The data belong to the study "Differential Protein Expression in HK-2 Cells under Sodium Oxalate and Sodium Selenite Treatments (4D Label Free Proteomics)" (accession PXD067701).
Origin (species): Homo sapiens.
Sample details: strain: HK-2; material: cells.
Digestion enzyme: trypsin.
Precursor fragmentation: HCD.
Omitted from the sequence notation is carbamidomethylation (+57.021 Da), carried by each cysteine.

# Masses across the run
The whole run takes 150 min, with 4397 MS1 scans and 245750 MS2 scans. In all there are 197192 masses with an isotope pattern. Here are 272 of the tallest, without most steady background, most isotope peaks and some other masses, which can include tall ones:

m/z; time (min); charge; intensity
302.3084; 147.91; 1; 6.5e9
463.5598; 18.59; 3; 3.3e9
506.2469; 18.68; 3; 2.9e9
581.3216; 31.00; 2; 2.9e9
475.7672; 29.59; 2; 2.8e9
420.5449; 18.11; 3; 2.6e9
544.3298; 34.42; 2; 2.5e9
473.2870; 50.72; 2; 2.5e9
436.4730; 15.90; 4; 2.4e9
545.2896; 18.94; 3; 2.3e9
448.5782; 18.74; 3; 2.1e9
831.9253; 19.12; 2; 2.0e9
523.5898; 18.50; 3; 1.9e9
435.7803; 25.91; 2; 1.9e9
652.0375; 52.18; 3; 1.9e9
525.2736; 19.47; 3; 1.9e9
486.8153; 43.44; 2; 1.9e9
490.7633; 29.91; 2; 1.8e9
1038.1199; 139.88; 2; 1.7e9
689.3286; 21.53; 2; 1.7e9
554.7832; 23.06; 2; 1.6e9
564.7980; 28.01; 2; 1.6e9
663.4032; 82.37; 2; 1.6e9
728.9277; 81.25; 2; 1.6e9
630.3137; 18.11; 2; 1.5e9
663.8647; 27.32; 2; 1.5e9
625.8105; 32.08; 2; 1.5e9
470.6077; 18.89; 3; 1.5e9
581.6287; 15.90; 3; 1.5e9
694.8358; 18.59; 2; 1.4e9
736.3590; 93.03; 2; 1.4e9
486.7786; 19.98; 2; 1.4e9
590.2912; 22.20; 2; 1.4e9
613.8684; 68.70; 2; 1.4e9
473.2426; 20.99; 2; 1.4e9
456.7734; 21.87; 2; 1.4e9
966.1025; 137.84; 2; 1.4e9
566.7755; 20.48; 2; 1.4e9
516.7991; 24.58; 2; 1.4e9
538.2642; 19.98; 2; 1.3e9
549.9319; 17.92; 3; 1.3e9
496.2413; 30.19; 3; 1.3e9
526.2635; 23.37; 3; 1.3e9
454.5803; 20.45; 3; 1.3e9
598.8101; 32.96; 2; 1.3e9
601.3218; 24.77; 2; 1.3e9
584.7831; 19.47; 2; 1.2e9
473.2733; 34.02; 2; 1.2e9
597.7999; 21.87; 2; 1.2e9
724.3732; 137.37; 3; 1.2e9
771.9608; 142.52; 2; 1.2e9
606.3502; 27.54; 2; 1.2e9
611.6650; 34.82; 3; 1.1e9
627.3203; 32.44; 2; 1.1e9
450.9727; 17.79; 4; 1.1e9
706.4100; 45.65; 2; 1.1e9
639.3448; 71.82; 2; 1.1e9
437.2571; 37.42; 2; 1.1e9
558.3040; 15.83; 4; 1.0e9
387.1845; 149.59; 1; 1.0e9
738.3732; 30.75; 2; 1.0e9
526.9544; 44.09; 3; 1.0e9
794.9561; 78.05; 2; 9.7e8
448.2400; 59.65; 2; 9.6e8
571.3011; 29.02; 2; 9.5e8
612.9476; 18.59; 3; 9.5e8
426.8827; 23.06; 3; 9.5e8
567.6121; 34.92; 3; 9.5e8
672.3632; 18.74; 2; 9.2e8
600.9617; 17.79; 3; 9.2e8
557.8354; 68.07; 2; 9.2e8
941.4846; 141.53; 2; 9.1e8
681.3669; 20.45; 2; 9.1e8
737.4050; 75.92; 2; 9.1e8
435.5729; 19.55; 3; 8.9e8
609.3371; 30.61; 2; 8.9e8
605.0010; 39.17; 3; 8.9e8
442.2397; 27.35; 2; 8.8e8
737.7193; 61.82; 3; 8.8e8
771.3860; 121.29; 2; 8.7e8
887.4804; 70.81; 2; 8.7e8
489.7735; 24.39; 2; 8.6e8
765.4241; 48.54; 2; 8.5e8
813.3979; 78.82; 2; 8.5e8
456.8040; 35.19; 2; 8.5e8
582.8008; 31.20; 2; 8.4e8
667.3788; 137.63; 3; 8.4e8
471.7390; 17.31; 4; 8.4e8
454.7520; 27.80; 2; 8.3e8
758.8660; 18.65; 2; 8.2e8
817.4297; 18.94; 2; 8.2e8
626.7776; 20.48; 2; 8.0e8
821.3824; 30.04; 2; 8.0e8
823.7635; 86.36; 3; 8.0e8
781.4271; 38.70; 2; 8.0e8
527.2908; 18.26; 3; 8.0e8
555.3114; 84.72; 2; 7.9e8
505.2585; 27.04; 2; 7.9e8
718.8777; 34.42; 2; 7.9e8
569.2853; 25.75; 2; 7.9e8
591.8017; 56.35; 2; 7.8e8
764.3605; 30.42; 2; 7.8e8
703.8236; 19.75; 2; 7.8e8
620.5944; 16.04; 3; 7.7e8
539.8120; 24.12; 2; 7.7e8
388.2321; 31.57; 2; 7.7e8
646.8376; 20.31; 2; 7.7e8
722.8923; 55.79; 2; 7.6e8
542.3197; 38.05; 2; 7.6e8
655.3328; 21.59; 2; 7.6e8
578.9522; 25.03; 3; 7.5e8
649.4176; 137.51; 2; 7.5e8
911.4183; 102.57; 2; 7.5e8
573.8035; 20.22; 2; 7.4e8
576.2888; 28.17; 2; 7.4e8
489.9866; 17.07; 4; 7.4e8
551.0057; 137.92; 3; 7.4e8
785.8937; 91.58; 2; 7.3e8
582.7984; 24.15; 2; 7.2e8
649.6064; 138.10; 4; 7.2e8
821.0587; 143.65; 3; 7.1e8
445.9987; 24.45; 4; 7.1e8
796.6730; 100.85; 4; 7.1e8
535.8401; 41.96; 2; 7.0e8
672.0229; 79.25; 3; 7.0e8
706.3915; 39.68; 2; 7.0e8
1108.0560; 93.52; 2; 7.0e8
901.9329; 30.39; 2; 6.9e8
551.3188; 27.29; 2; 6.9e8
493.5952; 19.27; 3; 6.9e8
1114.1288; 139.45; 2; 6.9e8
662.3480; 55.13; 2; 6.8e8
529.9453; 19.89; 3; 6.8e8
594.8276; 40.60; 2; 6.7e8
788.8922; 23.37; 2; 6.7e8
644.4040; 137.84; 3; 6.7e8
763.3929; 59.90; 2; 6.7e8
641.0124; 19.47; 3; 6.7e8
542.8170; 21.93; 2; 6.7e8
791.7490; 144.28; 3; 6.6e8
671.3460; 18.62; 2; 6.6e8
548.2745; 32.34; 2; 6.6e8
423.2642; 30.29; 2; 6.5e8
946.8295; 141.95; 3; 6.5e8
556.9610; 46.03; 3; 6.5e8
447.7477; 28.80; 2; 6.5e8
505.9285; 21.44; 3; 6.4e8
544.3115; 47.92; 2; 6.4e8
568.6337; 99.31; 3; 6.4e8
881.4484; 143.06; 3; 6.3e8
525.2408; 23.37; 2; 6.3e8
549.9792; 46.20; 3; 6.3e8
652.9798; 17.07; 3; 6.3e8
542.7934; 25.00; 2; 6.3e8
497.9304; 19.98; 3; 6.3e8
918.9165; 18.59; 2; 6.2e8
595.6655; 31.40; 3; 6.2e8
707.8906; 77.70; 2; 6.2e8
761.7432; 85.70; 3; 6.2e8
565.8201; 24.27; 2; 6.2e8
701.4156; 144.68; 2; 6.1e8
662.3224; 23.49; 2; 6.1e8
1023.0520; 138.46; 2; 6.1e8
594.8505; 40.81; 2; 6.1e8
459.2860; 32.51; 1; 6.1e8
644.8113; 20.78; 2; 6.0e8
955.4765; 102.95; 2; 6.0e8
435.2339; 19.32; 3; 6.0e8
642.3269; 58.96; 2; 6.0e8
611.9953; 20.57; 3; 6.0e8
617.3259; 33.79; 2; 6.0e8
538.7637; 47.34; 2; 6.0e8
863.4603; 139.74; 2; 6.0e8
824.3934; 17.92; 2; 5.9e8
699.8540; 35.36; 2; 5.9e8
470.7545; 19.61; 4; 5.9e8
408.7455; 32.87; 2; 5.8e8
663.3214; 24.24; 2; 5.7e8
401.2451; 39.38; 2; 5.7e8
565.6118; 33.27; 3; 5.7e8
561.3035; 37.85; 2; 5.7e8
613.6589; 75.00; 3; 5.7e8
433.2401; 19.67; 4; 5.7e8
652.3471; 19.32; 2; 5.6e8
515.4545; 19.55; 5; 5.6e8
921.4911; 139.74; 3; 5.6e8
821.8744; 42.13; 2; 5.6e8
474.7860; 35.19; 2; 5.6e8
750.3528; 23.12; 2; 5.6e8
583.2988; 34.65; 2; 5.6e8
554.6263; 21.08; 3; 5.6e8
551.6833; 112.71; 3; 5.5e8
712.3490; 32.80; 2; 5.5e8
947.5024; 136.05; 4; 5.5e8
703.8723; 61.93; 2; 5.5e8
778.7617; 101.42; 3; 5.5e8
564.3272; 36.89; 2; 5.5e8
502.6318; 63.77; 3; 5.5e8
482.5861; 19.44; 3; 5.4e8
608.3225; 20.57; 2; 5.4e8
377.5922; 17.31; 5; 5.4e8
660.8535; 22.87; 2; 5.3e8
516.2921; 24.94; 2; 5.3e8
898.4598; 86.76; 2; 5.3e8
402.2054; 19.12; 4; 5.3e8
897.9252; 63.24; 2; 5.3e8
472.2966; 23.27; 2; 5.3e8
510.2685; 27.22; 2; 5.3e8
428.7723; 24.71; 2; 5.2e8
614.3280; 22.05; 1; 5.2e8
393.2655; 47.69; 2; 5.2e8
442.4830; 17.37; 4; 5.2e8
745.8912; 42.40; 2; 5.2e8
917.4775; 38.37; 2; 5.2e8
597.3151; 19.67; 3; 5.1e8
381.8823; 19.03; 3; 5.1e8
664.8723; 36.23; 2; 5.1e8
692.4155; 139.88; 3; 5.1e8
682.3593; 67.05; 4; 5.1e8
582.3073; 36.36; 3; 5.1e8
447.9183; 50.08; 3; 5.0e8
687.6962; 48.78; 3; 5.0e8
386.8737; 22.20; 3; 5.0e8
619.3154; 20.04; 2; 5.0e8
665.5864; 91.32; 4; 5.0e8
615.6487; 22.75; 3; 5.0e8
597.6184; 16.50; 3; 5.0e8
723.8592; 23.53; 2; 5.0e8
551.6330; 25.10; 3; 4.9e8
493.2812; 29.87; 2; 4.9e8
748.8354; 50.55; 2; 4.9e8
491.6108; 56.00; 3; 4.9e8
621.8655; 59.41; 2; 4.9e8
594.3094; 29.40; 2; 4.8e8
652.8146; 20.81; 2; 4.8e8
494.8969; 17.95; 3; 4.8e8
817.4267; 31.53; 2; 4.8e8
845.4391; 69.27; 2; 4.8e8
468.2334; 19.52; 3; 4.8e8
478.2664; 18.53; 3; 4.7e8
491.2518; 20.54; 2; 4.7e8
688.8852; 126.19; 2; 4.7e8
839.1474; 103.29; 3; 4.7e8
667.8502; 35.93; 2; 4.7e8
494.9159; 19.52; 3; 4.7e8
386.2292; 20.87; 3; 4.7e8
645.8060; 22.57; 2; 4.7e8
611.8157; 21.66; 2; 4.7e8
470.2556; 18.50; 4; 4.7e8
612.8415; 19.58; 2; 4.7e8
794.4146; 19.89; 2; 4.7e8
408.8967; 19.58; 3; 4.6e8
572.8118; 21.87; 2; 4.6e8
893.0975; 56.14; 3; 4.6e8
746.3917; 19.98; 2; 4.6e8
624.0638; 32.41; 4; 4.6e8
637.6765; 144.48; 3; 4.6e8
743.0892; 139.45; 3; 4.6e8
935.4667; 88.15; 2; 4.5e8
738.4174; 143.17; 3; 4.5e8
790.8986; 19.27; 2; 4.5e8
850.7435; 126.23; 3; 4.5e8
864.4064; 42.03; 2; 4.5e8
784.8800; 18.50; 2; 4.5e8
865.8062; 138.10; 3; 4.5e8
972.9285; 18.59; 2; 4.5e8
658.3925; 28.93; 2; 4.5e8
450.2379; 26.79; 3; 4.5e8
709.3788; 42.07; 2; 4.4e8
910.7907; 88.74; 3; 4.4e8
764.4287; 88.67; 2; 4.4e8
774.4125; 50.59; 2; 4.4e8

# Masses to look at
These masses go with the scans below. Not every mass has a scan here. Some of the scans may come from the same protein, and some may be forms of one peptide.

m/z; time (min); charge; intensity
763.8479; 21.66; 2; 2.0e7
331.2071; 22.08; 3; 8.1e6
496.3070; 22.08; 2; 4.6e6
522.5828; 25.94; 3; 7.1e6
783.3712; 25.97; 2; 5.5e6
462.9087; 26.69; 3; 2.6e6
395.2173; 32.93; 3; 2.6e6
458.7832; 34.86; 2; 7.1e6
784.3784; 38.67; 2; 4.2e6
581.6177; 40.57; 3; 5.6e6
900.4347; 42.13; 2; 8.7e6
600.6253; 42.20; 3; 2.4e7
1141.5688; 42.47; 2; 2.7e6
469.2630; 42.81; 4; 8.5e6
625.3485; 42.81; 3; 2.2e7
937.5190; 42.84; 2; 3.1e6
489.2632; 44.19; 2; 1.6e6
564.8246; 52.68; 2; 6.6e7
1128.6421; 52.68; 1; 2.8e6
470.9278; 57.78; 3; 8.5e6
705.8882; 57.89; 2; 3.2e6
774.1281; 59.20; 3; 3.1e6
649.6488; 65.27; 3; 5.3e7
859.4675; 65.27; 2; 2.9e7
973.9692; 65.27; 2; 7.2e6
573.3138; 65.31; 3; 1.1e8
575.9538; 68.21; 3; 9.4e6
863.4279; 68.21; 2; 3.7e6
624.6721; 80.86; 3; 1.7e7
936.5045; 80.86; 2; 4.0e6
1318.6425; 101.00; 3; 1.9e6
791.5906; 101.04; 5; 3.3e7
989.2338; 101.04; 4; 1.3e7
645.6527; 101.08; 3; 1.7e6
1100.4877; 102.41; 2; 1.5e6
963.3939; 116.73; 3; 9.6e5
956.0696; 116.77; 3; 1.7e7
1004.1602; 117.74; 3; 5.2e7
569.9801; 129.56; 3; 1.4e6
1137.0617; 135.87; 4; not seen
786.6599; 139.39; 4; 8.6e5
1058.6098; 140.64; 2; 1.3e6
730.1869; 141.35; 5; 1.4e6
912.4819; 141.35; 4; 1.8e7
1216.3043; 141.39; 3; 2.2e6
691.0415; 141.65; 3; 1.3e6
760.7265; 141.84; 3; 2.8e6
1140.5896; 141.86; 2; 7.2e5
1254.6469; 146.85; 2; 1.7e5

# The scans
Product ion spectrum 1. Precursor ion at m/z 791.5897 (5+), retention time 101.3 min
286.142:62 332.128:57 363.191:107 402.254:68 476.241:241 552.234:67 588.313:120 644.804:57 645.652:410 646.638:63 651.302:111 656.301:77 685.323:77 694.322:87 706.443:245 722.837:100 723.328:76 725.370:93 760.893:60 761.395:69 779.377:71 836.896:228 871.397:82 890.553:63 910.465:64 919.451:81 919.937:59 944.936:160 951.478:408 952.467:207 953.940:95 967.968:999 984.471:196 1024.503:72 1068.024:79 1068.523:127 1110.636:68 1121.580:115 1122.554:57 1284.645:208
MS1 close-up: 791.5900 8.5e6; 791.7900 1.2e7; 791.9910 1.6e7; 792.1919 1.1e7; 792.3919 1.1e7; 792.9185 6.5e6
Interpretation: THSDSKPYGPMSVGLDFSLPGMEHVYGIPEHADNLR
Estimated probability: 90%
Protein: Neutral alpha-glucosidase AB (GANAB, Q14697)
Interpreted peaks:
402.254 y3
588.313 y5
725.370 y6
363.191 y6²⁺
951.478 y8
476.241 y8²⁺
1121.580 y10
1284.645 y11
760.893 y13²⁺
919.451 y16²⁺
967.968 y17²⁺
645.652 y17³⁺
1024.503 y18²⁺
1068.024 y19²⁺
656.301 b6
694.322 b13²⁺
722.837 b14²⁺
779.377 b15²⁺
836.896 b16²⁺
953.940 b18²⁺
286.142 y5-NH3²⁺
685.323 b13-H2O²⁺
944.936 b18-H2O²⁺
651.302 PGMEHV internal
761.395 y13²⁺+i
1068.523 y19²⁺+i

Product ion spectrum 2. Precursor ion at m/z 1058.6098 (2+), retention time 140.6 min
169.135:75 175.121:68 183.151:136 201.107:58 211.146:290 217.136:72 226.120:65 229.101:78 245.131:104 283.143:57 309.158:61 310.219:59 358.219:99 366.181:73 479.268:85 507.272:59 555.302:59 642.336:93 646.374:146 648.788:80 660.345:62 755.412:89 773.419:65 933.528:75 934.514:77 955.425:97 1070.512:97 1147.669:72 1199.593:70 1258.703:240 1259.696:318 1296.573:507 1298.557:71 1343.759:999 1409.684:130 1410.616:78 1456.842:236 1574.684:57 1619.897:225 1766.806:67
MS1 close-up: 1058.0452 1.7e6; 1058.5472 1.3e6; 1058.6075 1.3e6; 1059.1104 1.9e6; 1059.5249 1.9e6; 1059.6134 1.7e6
Interpretation: GPQTLYLPVTLSSIPVFQR
Estimated probability: 90%
Protein: Neutral alpha-glucosidase AB (GANAB, Q14697)
Interpreted peaks:
175.121 y1
646.374 y5
933.528 y8
1147.669 y10
1343.759 y12
1456.842 y13
1619.897 y14
283.143 b3
660.345 b6
773.419 b7
366.181 b4-H2O
479.268 b5-H2O
642.336 b6-H2O
755.412 b7-H2O
183.151 LP-CO internal
211.146 LP internal
226.120 PQ internal

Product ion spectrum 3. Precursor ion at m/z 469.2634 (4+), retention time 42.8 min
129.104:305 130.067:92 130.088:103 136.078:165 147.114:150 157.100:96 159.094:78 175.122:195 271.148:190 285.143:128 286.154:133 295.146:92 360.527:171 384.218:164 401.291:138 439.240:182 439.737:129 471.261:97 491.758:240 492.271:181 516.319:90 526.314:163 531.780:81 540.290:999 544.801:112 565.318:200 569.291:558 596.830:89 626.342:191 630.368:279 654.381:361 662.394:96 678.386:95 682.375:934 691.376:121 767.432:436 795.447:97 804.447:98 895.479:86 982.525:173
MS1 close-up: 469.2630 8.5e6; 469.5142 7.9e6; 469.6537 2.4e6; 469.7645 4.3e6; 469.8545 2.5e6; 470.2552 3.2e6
Interpretation: REPWLLPSQHNDIIR
Estimated probability: 99%
Protein: Neutral alpha-glucosidase AB (GANAB, Q14697)
Interpreted peaks:
175.122 y1
401.291 y3
516.319 y4
630.368 y5
767.432 y6
384.218 y6²⁺
895.479 y7
982.525 y8
491.758 y8²⁺
540.290 y9²⁺
360.527 y9³⁺
596.830 y10²⁺
286.154 b2
569.291 b4
285.143 b4²⁺
682.375 b5
795.447 b6
439.240 y7-H2O²⁺
439.737 y7-NH3²⁺
531.780 y9-NH3²⁺
654.381 a5
159.094 immonium W

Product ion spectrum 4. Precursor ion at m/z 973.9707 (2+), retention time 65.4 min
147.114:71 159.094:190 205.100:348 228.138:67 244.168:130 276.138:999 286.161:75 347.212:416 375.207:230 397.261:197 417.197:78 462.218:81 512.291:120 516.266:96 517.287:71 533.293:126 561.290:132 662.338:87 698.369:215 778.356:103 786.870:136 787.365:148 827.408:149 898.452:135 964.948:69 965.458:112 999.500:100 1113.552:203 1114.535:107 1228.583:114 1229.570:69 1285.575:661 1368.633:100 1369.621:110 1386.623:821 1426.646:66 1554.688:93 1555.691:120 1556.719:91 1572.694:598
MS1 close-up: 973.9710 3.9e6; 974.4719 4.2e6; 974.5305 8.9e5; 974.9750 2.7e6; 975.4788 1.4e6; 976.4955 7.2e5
Interpretation: FGAVWTGDNTAEWDHLK
Estimated probability: 99%
Protein: Neutral alpha-glucosidase AB (GANAB, Q14697)
Interpreted peaks:
147.114 y1
397.261 y3
512.291 y4
698.369 y5
827.408 y6
898.452 y7
999.500 y8
1113.552 y9
1228.583 y10
786.870 y13²⁺
205.100 b2
276.138 b3
375.207 b4
561.290 b5
662.338 b6
1368.633 y12-H2O
1369.621 y12-NH3
1555.691 y13-NH3
778.356 y13-NH3²⁺
347.212 a4
533.293 a5
964.948 precursor-H2O²⁺
965.458 precursor-NH3²⁺
228.138 GAV internal
286.161 VW internal
159.094 immonium W
787.365 y13²⁺+i

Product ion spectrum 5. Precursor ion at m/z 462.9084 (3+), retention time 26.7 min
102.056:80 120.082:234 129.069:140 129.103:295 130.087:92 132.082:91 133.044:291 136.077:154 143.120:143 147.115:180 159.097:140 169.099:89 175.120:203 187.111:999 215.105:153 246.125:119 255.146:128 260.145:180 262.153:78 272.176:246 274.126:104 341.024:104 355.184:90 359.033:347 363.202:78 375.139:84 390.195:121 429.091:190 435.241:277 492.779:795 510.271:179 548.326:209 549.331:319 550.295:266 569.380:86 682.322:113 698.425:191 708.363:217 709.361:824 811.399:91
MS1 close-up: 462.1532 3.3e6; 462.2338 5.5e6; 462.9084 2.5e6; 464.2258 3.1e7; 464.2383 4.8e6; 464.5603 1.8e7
Interpretation: TWDPSRFPQPR
Estimated probability: 65%
Protein: Neutral alpha-glucosidase AB (GANAB, Q14697), if the peptide is right
Interpreted peaks:
175.120 y1
272.176 y2
492.779 y8²⁺
550.295 y9²⁺
255.146 y2-NH3
435.241 y7-H2O²⁺
260.145 a2
120.082 immonium F

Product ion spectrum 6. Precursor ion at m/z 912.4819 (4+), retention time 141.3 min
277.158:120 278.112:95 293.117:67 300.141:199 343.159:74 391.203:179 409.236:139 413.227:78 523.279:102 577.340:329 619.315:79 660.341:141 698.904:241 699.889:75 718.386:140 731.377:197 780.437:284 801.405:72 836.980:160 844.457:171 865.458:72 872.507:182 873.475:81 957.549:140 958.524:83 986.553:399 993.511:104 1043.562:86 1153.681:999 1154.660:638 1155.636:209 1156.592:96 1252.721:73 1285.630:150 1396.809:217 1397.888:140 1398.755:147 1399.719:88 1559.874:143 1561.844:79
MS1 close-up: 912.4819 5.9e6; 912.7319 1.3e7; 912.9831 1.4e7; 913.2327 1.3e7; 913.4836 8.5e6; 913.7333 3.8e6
Interpretation: LYNLDVFQYELYNPMALYGSVPVLLAHNPHR
Estimated probability: 99%
Protein: Neutral alpha-glucosidase AB (GANAB, Q14697)
Interpreted peaks:
409.236 y3
523.279 y4
660.341 y5
731.377 y6
844.457 y7
957.549 y8
1153.681 y10
577.340 y10²⁺
1396.809 y13
698.904 y13²⁺
1559.874 y14
780.437 y14²⁺
836.980 y15²⁺
872.507 y16²⁺
986.553 y18²⁺
1043.562 y19²⁺
277.158 b2
391.203 b3
619.315 b5
718.386 b6
865.458 b7
993.511 b8
1156.592 b9
1285.630 b10
293.117 YE internal
300.141 PMA internal
413.227 PMAL internal

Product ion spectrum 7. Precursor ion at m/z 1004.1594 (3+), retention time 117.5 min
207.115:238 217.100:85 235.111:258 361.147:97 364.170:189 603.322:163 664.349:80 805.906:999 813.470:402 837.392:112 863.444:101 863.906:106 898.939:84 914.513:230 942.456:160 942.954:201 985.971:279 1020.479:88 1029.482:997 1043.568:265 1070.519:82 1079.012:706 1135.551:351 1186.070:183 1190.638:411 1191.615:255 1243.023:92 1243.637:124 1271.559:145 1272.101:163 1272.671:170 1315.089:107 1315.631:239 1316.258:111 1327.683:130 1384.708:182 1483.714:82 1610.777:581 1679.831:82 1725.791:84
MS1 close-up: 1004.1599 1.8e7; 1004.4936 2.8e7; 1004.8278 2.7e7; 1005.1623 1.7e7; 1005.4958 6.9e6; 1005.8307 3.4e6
Interpretation: FSFSGNTLVSSSADPEGHFETPIWIER
Estimated probability: 99%
Protein: Neutral alpha-glucosidase AB (GANAB, Q14697)
Interpreted peaks:
603.322 y4
813.470 y6
914.513 y7
1043.568 y8
1190.638 y9
1327.683 y10
664.349 y10²⁺
1384.708 y11
1610.777 y13
805.906 y13²⁺
1725.791 y14
898.939 y15²⁺
942.456 y16²⁺
985.971 y17²⁺
1029.482 y18²⁺
1079.012 y19²⁺
1135.551 y20²⁺
1186.070 y21²⁺
235.111 b2
1020.479 y18-H2O²⁺
1070.519 y19-NH3²⁺
217.100 b2-H2O
364.170 b3-H2O
837.392 b8-NH3
207.115 a2
942.954 y16²⁺+i

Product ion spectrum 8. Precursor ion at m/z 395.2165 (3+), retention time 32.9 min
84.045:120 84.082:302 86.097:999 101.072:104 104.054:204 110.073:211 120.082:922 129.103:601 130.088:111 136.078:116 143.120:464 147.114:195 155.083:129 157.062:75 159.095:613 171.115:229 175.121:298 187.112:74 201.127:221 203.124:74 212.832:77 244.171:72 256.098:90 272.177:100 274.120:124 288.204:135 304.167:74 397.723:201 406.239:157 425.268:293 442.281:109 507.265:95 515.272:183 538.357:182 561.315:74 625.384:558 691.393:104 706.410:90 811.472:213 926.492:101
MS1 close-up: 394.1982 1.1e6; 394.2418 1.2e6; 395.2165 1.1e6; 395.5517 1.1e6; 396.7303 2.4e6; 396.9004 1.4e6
Interpretation: VASDWSIHLR
Estimated probability: 99%
Protein: Neutral alpha-glucosidase AB (GANAB, Q14697)
Interpreted peaks:
175.121 y1
288.204 y2
425.268 y3
538.357 y4
625.384 y5
811.472 y6
406.239 y6²⁺
926.492 y7
507.265 y8²⁺
171.115 b2
397.723 y6-NH3²⁺
143.120 a2
201.127 SI internal
274.120 WS internal
86.097 immonium L/I
110.073 immonium H
159.095 immonium W

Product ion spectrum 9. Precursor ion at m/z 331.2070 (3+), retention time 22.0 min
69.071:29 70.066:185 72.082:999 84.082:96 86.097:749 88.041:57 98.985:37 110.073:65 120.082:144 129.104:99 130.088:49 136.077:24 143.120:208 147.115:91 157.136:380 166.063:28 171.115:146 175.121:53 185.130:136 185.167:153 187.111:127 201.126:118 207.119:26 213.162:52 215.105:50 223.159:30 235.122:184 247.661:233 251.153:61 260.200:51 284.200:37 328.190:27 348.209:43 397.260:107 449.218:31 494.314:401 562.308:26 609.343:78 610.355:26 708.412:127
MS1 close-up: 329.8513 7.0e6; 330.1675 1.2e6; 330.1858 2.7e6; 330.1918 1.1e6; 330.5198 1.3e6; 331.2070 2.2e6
Interpretation: VAIVDPHIK
Estimated probability: 99%
Protein: Neutral alpha-glucosidase AB (GANAB, Q14697)
Interpreted peaks:
147.115 y1
260.200 y2
397.260 y3
494.314 y4
247.661 y4²⁺
609.343 y5
708.412 y6
171.115 b2
284.200 b3
129.104 y1-H2O
130.088 y1-NH3
143.120 a2
157.136 AI-CO internal
185.130 AI internal
185.167 IV-CO internal
187.111 VD-CO internal
213.162 IV internal
215.105 VD internal
223.159 HI-CO internal
235.122 PH internal
251.153 HI internal
328.190 IVD internal
348.209 PHI internal
449.218 VDPH internal
70.066 immonium P
72.082 immonium V
84.082 immonium K-NH3
86.097 immonium L/I
88.041 immonium D
110.073 immonium H

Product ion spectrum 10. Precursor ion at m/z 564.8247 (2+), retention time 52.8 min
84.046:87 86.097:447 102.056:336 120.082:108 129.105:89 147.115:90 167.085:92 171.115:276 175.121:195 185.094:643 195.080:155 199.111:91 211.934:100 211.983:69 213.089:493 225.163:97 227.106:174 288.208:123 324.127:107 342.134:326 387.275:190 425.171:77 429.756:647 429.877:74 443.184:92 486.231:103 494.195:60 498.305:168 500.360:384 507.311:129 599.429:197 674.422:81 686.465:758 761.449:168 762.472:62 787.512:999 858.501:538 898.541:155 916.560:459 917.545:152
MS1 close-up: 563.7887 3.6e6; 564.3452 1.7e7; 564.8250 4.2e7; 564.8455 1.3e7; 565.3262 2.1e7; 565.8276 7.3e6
Interpretation: DPETSVLVLR
Estimated probability: 99%
Protein: Neutral alpha-glucosidase AB (GANAB, Q14697)
Interpreted peaks:
175.121 y1
288.208 y2
387.275 y3
500.360 y4
599.429 y5
686.465 y6
787.512 y7
916.560 y8
507.311 y9²⁺
213.089 b2
342.134 b3
443.184 b4
898.541 y8-H2O
498.305 y9-H2O²⁺
195.080 b2-H2O
324.127 b3-H2O
425.171 b4-H2O
185.094 a2
199.111 PE-CO internal
227.106 PE internal
84.046 immonium E-H2O
86.097 immonium L/I
102.056 immonium E

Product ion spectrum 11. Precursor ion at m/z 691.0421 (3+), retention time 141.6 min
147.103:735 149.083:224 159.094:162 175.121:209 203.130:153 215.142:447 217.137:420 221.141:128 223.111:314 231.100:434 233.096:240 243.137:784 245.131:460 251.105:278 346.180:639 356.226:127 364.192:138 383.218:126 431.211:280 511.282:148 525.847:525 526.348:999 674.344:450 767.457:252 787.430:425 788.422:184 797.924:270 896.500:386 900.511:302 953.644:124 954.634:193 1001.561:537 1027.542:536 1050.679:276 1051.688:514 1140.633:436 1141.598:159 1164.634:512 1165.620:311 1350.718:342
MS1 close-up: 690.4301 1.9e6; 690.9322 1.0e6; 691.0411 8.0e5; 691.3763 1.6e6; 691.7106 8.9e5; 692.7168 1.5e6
Interpretation: YSLLPFWYTLLYQAHR
Estimated probability: 99%
Protein: Neutral alpha-glucosidase AB (GANAB, Q14697)
Interpreted peaks:
175.121 y1
383.218 y3
511.282 y4
674.344 y5
787.430 y6
900.511 y7
1001.561 y8
1164.634 y9
1350.718 y10
797.924 y12²⁺
251.105 b2
364.192 b3
233.096 b2-H2O
346.180 b3-H2O
223.111 a2
431.211 PFW internal
159.094 immonium W

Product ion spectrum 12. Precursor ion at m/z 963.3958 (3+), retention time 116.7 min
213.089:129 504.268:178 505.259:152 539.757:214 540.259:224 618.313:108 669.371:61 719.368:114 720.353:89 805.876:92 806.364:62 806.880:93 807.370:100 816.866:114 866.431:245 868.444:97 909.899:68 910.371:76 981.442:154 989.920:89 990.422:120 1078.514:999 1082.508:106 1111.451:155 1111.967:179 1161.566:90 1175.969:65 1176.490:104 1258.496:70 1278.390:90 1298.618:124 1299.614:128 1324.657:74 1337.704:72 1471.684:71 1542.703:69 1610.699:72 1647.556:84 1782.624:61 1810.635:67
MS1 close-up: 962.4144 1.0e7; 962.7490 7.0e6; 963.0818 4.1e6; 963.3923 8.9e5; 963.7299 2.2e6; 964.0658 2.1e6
Interpretation: none found

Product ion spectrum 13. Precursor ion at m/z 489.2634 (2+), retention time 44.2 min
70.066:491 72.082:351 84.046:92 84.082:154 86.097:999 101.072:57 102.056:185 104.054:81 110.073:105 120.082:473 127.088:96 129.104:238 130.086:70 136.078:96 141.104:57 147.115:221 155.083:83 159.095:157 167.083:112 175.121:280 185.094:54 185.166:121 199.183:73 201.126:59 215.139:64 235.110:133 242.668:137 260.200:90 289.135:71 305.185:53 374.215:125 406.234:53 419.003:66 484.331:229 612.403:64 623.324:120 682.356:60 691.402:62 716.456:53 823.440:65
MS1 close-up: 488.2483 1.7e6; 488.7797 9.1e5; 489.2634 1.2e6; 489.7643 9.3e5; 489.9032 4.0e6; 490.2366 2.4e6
Interpretation: unidentified

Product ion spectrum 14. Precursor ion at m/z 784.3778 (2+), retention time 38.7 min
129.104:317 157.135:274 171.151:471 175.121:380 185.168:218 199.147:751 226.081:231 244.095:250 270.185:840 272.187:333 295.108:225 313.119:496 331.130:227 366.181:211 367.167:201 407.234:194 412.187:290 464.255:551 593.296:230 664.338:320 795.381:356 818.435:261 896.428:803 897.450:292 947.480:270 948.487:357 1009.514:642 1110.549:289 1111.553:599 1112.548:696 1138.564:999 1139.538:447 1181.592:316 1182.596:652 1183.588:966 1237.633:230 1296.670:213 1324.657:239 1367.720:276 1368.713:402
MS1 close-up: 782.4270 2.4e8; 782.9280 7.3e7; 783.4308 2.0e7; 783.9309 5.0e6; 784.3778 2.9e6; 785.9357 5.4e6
Interpretation: ENSVELTMAEGPYK
Estimated probability: 99%
Protein: Neutral alpha-glucosidase AB (GANAB, Q14697)
Interpreted peaks:
407.234 y3
464.255 y4
593.296 y5
664.338 y6
795.381 y7
896.428 y8
1009.514 y9
1138.564 y10
1237.633 y11
1324.657 y12
244.095 b2
331.130 b3
129.104 y1-H2O
226.081 b2-H2O
313.119 b3-H2O
412.187 b4-H2O

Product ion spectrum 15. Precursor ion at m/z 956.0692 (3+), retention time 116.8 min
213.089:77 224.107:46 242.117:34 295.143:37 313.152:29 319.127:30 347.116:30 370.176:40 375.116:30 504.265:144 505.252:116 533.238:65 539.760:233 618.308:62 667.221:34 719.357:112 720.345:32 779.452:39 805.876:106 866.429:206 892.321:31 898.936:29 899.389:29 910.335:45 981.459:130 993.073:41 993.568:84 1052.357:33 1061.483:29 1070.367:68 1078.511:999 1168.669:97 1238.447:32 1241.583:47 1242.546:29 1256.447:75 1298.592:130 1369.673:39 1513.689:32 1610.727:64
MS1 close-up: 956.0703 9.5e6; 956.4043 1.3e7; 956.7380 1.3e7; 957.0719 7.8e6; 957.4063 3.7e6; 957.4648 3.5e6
Interpretation: DGSDYEGWCWPGSAGYPDFTNPTMR
Estimated probability: 99%
Protein: Neutral alpha-glucosidase AB (GANAB, Q14697)
Interpreted peaks:
504.265 y4
618.308 y5
719.357 y6
866.429 y7
981.459 y8
1078.511 y9
539.760 y9²⁺
1241.583 y10
1298.592 y11
1513.689 y14
1610.727 y15
805.876 y15²⁺
375.116 b4
667.221 b6
910.335 b8
1070.367 b9
1256.447 b10
1061.483 y9-NH3
892.321 b8-H2O
1052.357 b9-H2O
1238.447 b10-H2O
213.089 PD internal
224.107 PGS-H2O internal
242.117 PGS internal
295.143 TNP-H2O internal
313.152 TNP internal
370.176 PGSAG internal
533.238 PGSAGY internal

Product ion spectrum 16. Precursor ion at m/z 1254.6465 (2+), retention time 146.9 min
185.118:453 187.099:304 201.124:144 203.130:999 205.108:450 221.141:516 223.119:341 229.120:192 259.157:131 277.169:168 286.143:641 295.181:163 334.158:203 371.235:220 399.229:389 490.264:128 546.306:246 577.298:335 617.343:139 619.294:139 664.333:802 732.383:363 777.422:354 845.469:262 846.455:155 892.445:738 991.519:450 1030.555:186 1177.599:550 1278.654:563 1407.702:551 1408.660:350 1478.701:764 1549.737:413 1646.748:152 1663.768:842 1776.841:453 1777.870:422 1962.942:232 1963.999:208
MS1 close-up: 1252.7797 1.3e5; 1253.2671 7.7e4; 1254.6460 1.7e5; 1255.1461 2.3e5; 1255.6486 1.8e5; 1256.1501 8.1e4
Interpretation: DLGIFWLNAAETWVDISSNTAGK
Estimated probability: 99%
Protein: Neutral alpha-glucosidase AB (GANAB, Q14697)
Interpreted peaks:
490.264 y5
577.298 y6
664.333 y7
777.422 y8
892.445 y9
991.519 y10
1177.599 y11
1278.654 y12
1407.702 y13
1478.701 y14
1549.737 y15
1663.768 y16
1962.942 y18
229.120 b2
286.143 b3
399.229 b4
546.306 b5
732.383 b6
845.469 b7
1030.555 b9
1646.748 y16-NH3
201.124 a2
371.235 a4
334.158 FW internal

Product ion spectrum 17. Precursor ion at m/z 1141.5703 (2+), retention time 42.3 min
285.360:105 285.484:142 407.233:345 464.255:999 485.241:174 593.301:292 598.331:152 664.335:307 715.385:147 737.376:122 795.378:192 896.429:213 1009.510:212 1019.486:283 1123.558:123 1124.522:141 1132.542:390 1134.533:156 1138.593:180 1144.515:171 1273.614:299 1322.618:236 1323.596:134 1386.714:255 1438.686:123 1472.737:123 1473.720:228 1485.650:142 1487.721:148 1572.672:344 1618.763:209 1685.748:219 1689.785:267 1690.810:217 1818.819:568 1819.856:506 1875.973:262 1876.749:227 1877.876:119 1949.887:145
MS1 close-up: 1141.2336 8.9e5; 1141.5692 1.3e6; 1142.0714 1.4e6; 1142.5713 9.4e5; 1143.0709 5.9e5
Against scan 14, this peptide measures about 714.38 Da heavier. Recurring here: that scan's y3, y4, y5, y6, y7, y8 and y9.
Interpretation: LSVSGRDENSVELTMAEGPYK
Estimated probability: 90%
Protein: Neutral alpha-glucosidase AB (GANAB, Q14697)
Interpreted peaks:
407.233 y3
464.255 y4
593.301 y5
664.335 y6
795.378 y7
896.429 y8
1009.510 y9
1438.686 y13
715.385 b7
1273.614 b12
1386.714 b13
1487.721 b14
1618.763 b15
1689.785 b16
1877.876 y17-H2O
1132.542 precursor-H2O²⁺

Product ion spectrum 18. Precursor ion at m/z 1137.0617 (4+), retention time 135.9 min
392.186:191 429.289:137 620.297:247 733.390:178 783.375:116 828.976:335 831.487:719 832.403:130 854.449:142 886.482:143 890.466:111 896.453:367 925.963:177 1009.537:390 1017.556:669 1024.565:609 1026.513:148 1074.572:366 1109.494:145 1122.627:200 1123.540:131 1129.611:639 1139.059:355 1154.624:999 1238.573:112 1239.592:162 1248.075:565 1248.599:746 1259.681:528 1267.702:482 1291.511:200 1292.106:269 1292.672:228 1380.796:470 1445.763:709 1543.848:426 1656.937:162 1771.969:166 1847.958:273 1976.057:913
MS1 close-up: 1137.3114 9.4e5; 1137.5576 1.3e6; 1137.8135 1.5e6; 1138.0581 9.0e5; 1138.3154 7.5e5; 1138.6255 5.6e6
Interpretation: RSSECMKDDPITLFVALSPQGTAQGELFLDDGHTFNYQTR
Estimated probability: 60%
Protein: Neutral alpha-glucosidase AB (GANAB, Q14697), if the peptide is right
Interpreted peaks:
1123.540 y9
1238.573 y10
1248.075 y22²⁺
832.403 y22³⁺
1239.592 y22-NH3²⁺

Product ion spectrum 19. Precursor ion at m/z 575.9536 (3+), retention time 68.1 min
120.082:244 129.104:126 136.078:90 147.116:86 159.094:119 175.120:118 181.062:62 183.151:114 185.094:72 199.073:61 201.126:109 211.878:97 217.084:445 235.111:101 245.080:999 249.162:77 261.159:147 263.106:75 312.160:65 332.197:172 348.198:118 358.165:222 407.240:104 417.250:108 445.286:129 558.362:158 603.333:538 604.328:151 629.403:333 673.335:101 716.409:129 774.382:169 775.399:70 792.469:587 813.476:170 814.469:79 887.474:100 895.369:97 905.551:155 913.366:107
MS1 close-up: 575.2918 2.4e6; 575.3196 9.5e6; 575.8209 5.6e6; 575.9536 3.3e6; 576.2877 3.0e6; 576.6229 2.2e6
Interpretation: DPEGHFETPIWIER
Estimated probability: 90%
Protein: Neutral alpha-glucosidase AB (GANAB, Q14697)
Interpreted peaks:
175.120 y1
417.250 y3
603.333 y4
716.409 y5
813.476 y6
407.240 y6²⁺
913.366 b8
895.369 b8-H2O
185.094 a2
120.082 immonium F
159.094 immonium W

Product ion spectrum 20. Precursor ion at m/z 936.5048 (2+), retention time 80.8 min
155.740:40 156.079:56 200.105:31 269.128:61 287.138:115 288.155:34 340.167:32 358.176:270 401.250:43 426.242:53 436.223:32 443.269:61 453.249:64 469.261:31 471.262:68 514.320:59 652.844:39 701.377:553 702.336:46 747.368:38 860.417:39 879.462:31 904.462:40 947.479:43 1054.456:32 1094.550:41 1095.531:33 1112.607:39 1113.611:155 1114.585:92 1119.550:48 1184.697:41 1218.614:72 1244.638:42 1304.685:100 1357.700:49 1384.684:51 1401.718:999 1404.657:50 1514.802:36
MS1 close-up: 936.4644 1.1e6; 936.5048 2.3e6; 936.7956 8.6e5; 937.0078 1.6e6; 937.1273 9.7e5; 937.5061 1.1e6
Interpretation: GTQALPPLFSLGYHQSR
Estimated probability: 90%
Protein: Neutral alpha-glucosidase AB (GANAB, Q14697)
Interpreted peaks:
747.368 y6
947.479 y8
1094.550 y9
1304.685 y11
652.844 y11²⁺
701.377 y12²⁺
287.138 b3
358.176 b4
471.262 b5
269.128 b3-H2O
340.167 b4-H2O
453.249 b5-H2O
443.269 a5
200.105 QA internal

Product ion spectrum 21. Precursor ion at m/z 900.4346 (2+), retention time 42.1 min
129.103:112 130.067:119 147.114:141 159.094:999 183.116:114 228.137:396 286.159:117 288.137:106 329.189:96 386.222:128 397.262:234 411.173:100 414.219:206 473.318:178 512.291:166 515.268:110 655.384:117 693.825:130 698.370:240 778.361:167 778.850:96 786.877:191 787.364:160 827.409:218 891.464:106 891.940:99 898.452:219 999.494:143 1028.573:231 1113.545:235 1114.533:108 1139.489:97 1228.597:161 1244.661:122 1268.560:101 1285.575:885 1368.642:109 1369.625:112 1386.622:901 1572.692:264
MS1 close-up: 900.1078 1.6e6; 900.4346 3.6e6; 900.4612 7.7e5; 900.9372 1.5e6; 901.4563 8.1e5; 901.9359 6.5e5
Against scan 4, the neutral mass is about 147.07 Da lighter. Recurring here: scan 4's y3, y4, y5, y6, y7, y8, y9 and y13²⁺. Moved by the same mass: that scan's b4 to 228.137 (b3 here), b5 to 414.219 (b4 here), b6 to 515.268 (b5 here).
Interpretation: GAVWTGDNTAEWDHLK
Estimated probability: 99%
Protein: Neutral alpha-glucosidase AB (GANAB, Q14697)
Interpreted peaks:
147.114 y1
397.262 y3
512.291 y4
698.370 y5
827.409 y6
898.452 y7
999.494 y8
1113.545 y9
693.825 y12²⁺
786.877 y13²⁺
228.137 b3
414.219 b4
515.268 b5
129.103 y1-H2O
1268.560 y11-NH3
1368.642 y12-H2O
1369.625 y12-NH3
778.361 y13-NH3²⁺
386.222 a4
286.159 VW internal
288.137 WT internal
159.094 immonium W

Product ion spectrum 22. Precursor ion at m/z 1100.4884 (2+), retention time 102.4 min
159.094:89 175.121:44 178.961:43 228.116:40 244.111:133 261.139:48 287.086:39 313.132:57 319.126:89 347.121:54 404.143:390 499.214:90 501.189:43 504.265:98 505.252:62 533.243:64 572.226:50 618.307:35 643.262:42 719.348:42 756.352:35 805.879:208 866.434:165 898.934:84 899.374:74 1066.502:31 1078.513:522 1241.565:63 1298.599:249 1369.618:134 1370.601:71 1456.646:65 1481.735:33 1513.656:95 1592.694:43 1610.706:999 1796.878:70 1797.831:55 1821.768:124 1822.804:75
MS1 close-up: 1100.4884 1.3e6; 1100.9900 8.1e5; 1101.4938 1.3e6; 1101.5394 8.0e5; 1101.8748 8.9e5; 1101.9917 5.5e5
Against scan 15, this peptide measures about 666.22 Da lighter. The peaks in common include scan 15's y5, y6, y7, y9, y10, y11, y15 and y15²⁺. Shifted by that mass: that scan's b8 to 244.111 (b2 here), b9 to 404.143 (b3 here).
Interpretation: GWCWPGSAGYPDFTNPTMR
Estimated probability: 99%
Protein: Neutral alpha-glucosidase AB (GANAB, Q14697)
Interpreted peaks:
175.121 y1
504.265 y4
618.307 y5
719.348 y6
866.434 y7
1078.513 y9
1241.565 y10
1298.599 y11
1369.618 y12
1456.646 y13
1513.656 y14
1610.706 y15
805.879 y15²⁺
244.111 b2
404.143 b3
1592.694 y15-H2O
319.126 WC-CO internal
347.121 WC internal
533.243 PGSAGY internal
159.094 immonium W

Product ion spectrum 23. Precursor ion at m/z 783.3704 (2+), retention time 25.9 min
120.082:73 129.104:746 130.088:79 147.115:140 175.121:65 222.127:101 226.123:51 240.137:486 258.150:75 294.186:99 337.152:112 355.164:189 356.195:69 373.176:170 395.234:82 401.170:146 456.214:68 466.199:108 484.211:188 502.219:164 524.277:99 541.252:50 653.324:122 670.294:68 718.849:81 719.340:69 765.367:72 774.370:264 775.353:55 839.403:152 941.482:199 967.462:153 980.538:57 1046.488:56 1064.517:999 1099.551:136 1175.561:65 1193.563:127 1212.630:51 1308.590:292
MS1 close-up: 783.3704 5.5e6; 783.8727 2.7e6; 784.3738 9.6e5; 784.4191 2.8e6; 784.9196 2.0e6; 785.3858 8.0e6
Interpretation: EKDEPGAWEETFK
Estimated probability: 99%
Protein: Neutral alpha-glucosidase AB (GANAB, Q14697)
Interpreted peaks:
147.115 y1
294.186 y2
395.234 y3
524.277 y4
653.324 y5
839.403 y6
967.462 y8
1064.517 y9
1193.563 y10
1308.590 y11
718.849 y12²⁺
258.150 b2
373.176 b3
502.219 b4
129.104 y1-H2O
130.088 y1-NH3
1175.561 y10-H2O
240.137 b2-H2O
355.164 b3-H2O
484.211 b4-H2O
774.370 precursor-H2O²⁺
226.123 PGA internal
670.294 PGAWEE internal
120.082 immonium F

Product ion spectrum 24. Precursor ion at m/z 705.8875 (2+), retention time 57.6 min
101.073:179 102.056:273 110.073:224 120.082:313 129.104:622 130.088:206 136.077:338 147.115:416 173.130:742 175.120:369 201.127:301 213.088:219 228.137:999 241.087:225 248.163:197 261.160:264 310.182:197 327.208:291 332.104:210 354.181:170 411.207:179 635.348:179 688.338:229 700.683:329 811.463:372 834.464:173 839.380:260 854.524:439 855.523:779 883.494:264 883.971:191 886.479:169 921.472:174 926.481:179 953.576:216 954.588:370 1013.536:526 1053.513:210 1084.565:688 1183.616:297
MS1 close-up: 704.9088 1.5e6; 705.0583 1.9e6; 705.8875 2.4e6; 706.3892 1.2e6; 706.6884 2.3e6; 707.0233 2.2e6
Compared with scan 8, the neutral mass is about 227.13 Da heavier. Shared peaks include scan 8's y1, y6 and y7.
Interpretation: INVASDWSIHLR
Estimated probability: 99%
Protein: Neutral alpha-glucosidase AB (GANAB, Q14697)
Interpreted peaks:
175.120 y1
811.463 y6
926.481 y7
1013.536 y8
1084.565 y9
1183.616 y10
228.137 b2
327.208 b3
310.182 b3-NH3
110.073 immonium H

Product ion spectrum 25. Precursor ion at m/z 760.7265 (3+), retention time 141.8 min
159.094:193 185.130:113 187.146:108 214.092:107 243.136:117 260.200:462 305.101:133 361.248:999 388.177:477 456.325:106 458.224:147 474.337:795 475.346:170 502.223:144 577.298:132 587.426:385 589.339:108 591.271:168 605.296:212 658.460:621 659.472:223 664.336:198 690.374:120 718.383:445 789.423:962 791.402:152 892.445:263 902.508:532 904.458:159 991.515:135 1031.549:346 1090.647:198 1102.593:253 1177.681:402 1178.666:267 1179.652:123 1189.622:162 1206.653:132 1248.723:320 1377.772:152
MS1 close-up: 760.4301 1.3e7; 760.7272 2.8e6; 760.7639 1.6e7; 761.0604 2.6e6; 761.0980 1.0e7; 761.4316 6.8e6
Relative to scan 16, the neutral mass is about 228.12 Da lighter. The peaks in common include scan 16's y6, y7, y9 and y10.
Interpretation: GIFWLNAAETWVDISSNTAGK
Estimated probability: 60%
Protein: Neutral alpha-glucosidase AB (GANAB, Q14697), if the peptide is right
Interpreted peaks:
577.298 y6
664.336 y7
892.445 y9
991.515 y10
159.094 immonium W

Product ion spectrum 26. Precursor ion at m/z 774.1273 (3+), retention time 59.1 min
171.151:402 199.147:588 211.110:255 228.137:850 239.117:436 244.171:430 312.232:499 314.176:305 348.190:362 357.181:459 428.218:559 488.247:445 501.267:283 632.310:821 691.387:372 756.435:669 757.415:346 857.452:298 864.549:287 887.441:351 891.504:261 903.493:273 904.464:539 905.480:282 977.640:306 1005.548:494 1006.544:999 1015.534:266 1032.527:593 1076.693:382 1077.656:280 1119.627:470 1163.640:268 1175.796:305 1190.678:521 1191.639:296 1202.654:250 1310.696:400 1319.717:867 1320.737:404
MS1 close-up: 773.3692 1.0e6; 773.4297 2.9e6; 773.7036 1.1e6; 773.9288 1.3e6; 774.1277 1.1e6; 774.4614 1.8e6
Interpretation: VVIIGAGKPAAVVLQTK[+43.0058]GSPESR
Estimated probability: 40%
Protein: Neutral alpha-glucosidase AB (GANAB, Q14697), if the peptide is right
Interpreted peaks:
488.247 y4
632.310 y6
904.464 y8
1032.527 y9
199.147 b2
312.232 b3
977.640 b11
1076.693 b12
887.441 y8-NH3
864.549 b18-H2O²⁺
171.151 a2

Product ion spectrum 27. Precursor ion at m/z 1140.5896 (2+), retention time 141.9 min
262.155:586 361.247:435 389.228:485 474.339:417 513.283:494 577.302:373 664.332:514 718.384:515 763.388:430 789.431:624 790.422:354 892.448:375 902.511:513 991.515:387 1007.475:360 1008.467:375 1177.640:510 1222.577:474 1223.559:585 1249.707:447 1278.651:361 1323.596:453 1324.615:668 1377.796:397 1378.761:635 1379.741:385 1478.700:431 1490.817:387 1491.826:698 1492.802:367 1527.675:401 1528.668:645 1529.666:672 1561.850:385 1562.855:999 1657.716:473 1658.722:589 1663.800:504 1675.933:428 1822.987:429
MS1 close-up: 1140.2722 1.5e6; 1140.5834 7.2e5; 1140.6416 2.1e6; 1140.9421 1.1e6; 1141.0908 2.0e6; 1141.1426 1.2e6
Against scan 16, this peptide measures about 228.11 Da lighter. Shared peaks include scan 16's y6, y7, y9, y10, y12, y14 and y16.
Interpretation: GIFWLNAAETWVDISSNTAGK
Estimated probability: 85%
Protein: Neutral alpha-glucosidase AB (GANAB, Q14697)
Interpreted peaks:
577.302 y6
664.332 y7
892.448 y9
991.515 y10
1278.651 y12
1478.700 y14
1663.800 y16

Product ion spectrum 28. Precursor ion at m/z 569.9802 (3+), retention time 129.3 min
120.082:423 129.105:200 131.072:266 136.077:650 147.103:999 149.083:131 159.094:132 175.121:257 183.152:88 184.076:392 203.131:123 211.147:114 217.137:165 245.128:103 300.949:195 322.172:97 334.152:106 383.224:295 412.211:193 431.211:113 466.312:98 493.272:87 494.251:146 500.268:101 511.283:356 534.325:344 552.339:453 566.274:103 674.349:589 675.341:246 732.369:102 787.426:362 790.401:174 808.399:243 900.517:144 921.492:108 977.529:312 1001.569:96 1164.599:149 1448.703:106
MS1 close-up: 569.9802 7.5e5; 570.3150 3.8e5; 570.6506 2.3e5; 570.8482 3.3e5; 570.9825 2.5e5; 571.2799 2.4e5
Compared with scan 11, the neutral mass is about 363.19 Da lighter. The peaks in common include that scan's y1, y3, y4, y5, y6, y7 and y8.
Interpretation: LPFWYTLLYQAHR
Estimated probability: 99%
Protein: Neutral alpha-glucosidase AB (GANAB, Q14697)
Interpreted peaks:
175.121 y1
383.224 y3
511.283 y4
674.349 y5
787.426 y6
900.517 y7
1001.569 y8
1164.599 y9
211.147 b2
808.399 b6
921.492 b7
493.272 y4-H2O
494.251 y4-NH3
790.401 b6-H2O
183.152 a2
431.211 PFW internal
120.082 immonium F
136.077 immonium Y
159.094 immonium W

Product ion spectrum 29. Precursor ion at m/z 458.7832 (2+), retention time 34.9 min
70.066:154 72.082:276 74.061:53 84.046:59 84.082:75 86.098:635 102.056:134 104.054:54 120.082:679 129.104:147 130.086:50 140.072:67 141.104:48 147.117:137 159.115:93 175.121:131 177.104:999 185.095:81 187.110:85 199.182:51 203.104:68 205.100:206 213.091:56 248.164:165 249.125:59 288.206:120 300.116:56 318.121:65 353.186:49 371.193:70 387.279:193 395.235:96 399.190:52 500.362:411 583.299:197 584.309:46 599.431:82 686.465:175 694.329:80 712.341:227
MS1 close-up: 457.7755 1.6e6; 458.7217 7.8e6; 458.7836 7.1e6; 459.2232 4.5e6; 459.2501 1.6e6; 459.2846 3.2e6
Compared with scan 10, this peptide measures about 212.08 Da lighter. The peaks in common include scan 10's y1, y2, y3, y4, y5 and y6.
Interpretation: ETSVLVLR
Estimated probability: 99%
Protein: Neutral alpha-glucosidase AB (GANAB, Q14697)
Interpreted peaks:
175.121 y1
288.206 y2
387.279 y3
500.362 y4
599.431 y5
686.465 y6
213.091 b2-H2O
399.190 b4-H2O
102.056 a1
203.104 a2
72.082 immonium V
74.061 immonium T
84.046 immonium E-H2O
86.098 immonium L/I

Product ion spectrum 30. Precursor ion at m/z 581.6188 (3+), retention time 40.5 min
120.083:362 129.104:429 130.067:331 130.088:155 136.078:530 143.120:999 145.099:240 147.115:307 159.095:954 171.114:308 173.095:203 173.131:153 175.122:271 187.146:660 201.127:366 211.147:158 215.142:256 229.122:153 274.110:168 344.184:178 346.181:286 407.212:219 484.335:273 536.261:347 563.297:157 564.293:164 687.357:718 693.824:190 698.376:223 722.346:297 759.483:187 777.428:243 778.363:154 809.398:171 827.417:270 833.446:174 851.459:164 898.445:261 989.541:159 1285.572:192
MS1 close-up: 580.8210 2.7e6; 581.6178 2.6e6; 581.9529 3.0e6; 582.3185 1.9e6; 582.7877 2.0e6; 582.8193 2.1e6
Against scan 21, the neutral mass is about 57.02 Da lighter. Shared peaks include scan 21's y1, y5, y6, y7 and y12²⁺. Shifted by that mass: that scan's b3 to 171.114 (b2 here).
Interpretation: AVWTGDNTAEWDHLK
Estimated probability: 99%
Protein: Neutral alpha-glucosidase AB (GANAB, Q14697)
Interpreted peaks:
147.115 y1
698.376 y5
827.417 y6
898.445 y7
1285.572 y11
693.824 y12²⁺
171.114 b2
129.104 y1-H2O
130.088 y1-NH3
809.398 y6-H2O
778.363 y13-NH3²⁺
143.120 a2
159.095 immonium W

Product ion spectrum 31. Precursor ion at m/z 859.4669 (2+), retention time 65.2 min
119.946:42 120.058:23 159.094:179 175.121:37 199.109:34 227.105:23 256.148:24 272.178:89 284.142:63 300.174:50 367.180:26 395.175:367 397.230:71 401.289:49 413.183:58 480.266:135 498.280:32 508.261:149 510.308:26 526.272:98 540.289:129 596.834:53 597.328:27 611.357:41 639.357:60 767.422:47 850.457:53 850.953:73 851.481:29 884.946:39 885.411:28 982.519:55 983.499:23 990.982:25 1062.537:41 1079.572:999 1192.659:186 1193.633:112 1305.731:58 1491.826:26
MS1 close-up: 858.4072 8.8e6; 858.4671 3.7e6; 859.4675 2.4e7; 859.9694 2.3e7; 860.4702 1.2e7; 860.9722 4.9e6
Compared with scan 3, the neutral mass is about 156.11 Da lighter. Recurring here: that scan's y1, y3, y6, y8, y9²⁺ and y10²⁺. Moved by the same mass: that scan's b4 to 413.183 (b3 here), b5 to 526.272 (b4 here), b6 to 639.357 (b5 here).
Interpretation: EPWLLPSQHNDIIR
Estimated probability: 99%
Protein: Neutral alpha-glucosidase AB (GANAB, Q14697)
Interpreted peaks:
175.121 y1
401.289 y3
767.422 y6
982.519 y8
1079.572 y9
540.289 y9²⁺
1192.659 y10
596.834 y10²⁺
1305.731 y11
1491.826 y12
227.105 b2
413.183 b3
526.272 b4
639.357 b5
1062.537 y9-NH3
395.175 b3-H2O
508.261 b4-H2O
199.109 a2
498.280 a4
850.457 precursor-H2O²⁺
850.953 precursor-NH3²⁺
256.148 PW-CO internal
272.178 WL-CO internal
284.142 PW internal
300.174 WL internal
397.230 PWL internal
159.094 immonium W

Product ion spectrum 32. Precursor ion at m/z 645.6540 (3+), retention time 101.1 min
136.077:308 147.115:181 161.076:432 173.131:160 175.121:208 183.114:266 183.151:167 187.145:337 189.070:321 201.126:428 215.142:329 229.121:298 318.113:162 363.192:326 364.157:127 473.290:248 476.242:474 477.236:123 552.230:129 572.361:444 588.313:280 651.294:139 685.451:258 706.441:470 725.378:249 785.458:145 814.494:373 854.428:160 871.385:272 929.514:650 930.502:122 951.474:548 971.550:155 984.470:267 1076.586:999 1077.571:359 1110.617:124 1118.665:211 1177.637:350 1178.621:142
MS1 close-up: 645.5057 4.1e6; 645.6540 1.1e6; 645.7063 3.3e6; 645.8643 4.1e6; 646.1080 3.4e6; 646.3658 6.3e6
Compared with scan 1, the neutral mass is about 2018.97 Da lighter. The peaks in common include scan 1's y5, y6, y6²⁺, y8 and y8²⁺.
Interpretation: PGMEHVYGIPEHADNLR
Estimated probability: 98%
Protein: Neutral alpha-glucosidase AB (GANAB, Q14697)
Interpreted peaks:
175.121 y1
588.313 y5
725.378 y6
363.192 y6²⁺
854.428 y7
951.474 y8
476.242 y8²⁺
552.230 b5
651.294 b6
871.385 b8
984.470 b9
318.113 GME internal
136.077 immonium Y

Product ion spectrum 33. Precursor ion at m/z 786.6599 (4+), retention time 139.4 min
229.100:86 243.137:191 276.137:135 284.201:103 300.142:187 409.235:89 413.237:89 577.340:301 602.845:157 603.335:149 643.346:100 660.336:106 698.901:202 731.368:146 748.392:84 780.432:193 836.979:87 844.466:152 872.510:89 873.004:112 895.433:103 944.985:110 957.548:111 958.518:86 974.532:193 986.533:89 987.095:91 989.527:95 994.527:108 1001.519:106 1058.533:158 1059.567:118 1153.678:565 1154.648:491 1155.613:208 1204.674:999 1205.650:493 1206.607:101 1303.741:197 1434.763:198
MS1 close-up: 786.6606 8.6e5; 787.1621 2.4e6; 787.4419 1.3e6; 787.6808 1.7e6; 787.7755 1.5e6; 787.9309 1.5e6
Against scan 6, this peptide measures about 503.29 Da lighter. Shared peaks include scan 6's y8, y10, y10²⁺, y13²⁺, y14²⁺, y15²⁺, y16²⁺ and y18²⁺.
Interpretation: DVFQYELYNPMALYGSVPVLLAHNPHR
Estimated probability: 90%
Protein: Neutral alpha-glucosidase AB (GANAB, Q14697)
Interpreted peaks:
409.235 y3
660.336 y5
731.368 y6
844.466 y7
957.548 y8
1153.678 y10
577.340 y10²⁺
698.901 y13²⁺
780.432 y14²⁺
836.979 y15²⁺
872.510 y16²⁺
986.533 y18²⁺
895.433 b7
300.142 PMA internal
873.004 y16²⁺+i

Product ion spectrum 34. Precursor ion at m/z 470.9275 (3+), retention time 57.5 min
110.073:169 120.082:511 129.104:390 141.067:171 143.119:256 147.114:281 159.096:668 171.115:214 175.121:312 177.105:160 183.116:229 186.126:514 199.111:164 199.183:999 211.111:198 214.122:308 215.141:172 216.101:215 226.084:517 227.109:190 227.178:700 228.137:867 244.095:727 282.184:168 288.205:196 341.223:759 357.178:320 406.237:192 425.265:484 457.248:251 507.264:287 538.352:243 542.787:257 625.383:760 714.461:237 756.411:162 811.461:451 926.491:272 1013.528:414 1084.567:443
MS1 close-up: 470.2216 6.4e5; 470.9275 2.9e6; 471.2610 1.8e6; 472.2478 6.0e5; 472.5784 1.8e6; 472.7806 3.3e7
The same neutral mass as scan 24, in a different charge state and at about the same time. The peaks in common include that scan's b2, y1, y6, y7, y8 and y9.
Interpretation: INVASDWSIHLR
Estimated probability: 99%
Protein: Neutral alpha-glucosidase AB (GANAB, Q14697)
Interpreted peaks:
175.121 y1
288.205 y2
425.265 y3
538.352 y4
625.383 y5
811.461 y6
406.237 y6²⁺
926.491 y7
1013.528 y8
507.264 y8²⁺
1084.567 y9
542.787 y9²⁺
228.137 b2
211.111 b2-NH3
110.073 immonium H
159.096 immonium W

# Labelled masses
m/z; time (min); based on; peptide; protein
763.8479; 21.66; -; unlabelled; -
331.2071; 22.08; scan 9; VAIVDPHIK; GANAB
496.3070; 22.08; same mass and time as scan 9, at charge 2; VAIVDPHIK; GANAB
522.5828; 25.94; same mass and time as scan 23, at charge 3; EKDEPGAWEETFK; GANAB
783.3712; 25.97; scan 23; EKDEPGAWEETFK; GANAB
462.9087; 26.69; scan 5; TWDPSRFPQPR (uncertain); GANAB, if the peptide is right
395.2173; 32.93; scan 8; VASDWSIHLR; GANAB
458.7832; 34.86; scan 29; ETSVLVLR; GANAB
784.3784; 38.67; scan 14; ENSVELTMAEGPYK; GANAB
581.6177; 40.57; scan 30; AVWTGDNTAEWDHLK; GANAB
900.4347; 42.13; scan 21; GAVWTGDNTAEWDHLK; GANAB
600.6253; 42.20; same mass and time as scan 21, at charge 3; GAVWTGDNTAEWDHLK; GANAB
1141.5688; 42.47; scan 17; LSVSGRDENSVELTMAEGPYK; GANAB
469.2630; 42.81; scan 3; REPWLLPSQHNDIIR; GANAB
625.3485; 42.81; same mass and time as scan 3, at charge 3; REPWLLPSQHNDIIR; GANAB
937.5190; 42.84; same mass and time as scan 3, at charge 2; REPWLLPSQHNDIIR; GANAB
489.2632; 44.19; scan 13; unlabelled; -
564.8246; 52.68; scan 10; DPETSVLVLR; GANAB
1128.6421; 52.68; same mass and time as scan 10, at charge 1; DPETSVLVLR; GANAB
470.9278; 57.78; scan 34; INVASDWSIHLR; GANAB
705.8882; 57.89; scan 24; INVASDWSIHLR; GANAB
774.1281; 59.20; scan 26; VVIIGAGKPAAVVLQTK[+43.0058]GSPESR (only a guess); GANAB, if the peptide is right
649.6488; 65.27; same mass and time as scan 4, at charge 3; FGAVWTGDNTAEWDHLK; GANAB
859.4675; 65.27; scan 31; EPWLLPSQHNDIIR; GANAB
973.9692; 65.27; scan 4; FGAVWTGDNTAEWDHLK; GANAB
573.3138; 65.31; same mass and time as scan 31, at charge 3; EPWLLPSQHNDIIR; GANAB
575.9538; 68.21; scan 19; DPEGHFETPIWIER; GANAB
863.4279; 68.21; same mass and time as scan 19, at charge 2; DPEGHFETPIWIER; GANAB
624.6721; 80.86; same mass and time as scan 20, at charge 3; GTQALPPLFSLGYHQSR; GANAB
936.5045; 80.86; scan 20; GTQALPPLFSLGYHQSR; GANAB
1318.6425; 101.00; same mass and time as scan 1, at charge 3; THSDSKPYGPMSVGLDFSLPGMEHVYGIPEHADNLR; GANAB
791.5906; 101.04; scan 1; THSDSKPYGPMSVGLDFSLPGMEHVYGIPEHADNLR; GANAB
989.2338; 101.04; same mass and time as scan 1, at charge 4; THSDSKPYGPMSVGLDFSLPGMEHVYGIPEHADNLR; GANAB
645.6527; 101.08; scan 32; PGMEHVYGIPEHADNLR; GANAB
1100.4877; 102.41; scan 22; GWCWPGSAGYPDFTNPTMR; GANAB
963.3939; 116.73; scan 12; unlabelled; -
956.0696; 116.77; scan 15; DGSDYEGWCWPGSAGYPDFTNPTMR; GANAB
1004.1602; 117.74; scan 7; FSFSGNTLVSSSADPEGHFETPIWIER; GANAB
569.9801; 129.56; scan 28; LPFWYTLLYQAHR; GANAB
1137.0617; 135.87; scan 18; RSSECMKDDPITLFVALSPQGTAQGELFLDDGHTFNYQTR (uncertain); GANAB, if the peptide is right
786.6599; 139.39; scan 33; DVFQYELYNPMALYGSVPVLLAHNPHR; GANAB
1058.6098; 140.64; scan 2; GPQTLYLPVTLSSIPVFQR; GANAB
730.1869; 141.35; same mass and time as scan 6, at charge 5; LYNLDVFQYELYNPMALYGSVPVLLAHNPHR; GANAB
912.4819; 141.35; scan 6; LYNLDVFQYELYNPMALYGSVPVLLAHNPHR; GANAB
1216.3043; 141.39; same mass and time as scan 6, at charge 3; LYNLDVFQYELYNPMALYGSVPVLLAHNPHR; GANAB
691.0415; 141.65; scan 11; YSLLPFWYTLLYQAHR; GANAB
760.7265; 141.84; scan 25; GIFWLNAAETWVDISSNTAGK (uncertain); GANAB, if the peptide is right
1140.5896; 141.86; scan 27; GIFWLNAAETWVDISSNTAGK; GANAB
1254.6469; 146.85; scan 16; DLGIFWLNAAETWVDISSNTAGK; GANAB

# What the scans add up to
- Scans 1, 2, 3, 4, 6, 7, 8, 9, 10, 11, 14, 15, 16, 17, 19, 20, 21, 22, 23, 24, 27, 28, 29, 30, 31, 32, 33 and 34: 27 peptides of Neutral alpha-glucosidase AB (GANAB, Q14697). These scans cover residues 128-148, 219-267, 279-332, 384-400, 464-472, 494-518, 611-627, 684-698, 705-720, 787-805, 865-891, 920-929 and 933-944 of its 944 residues. Scans 5, 18, 25 and 26 may belong here too.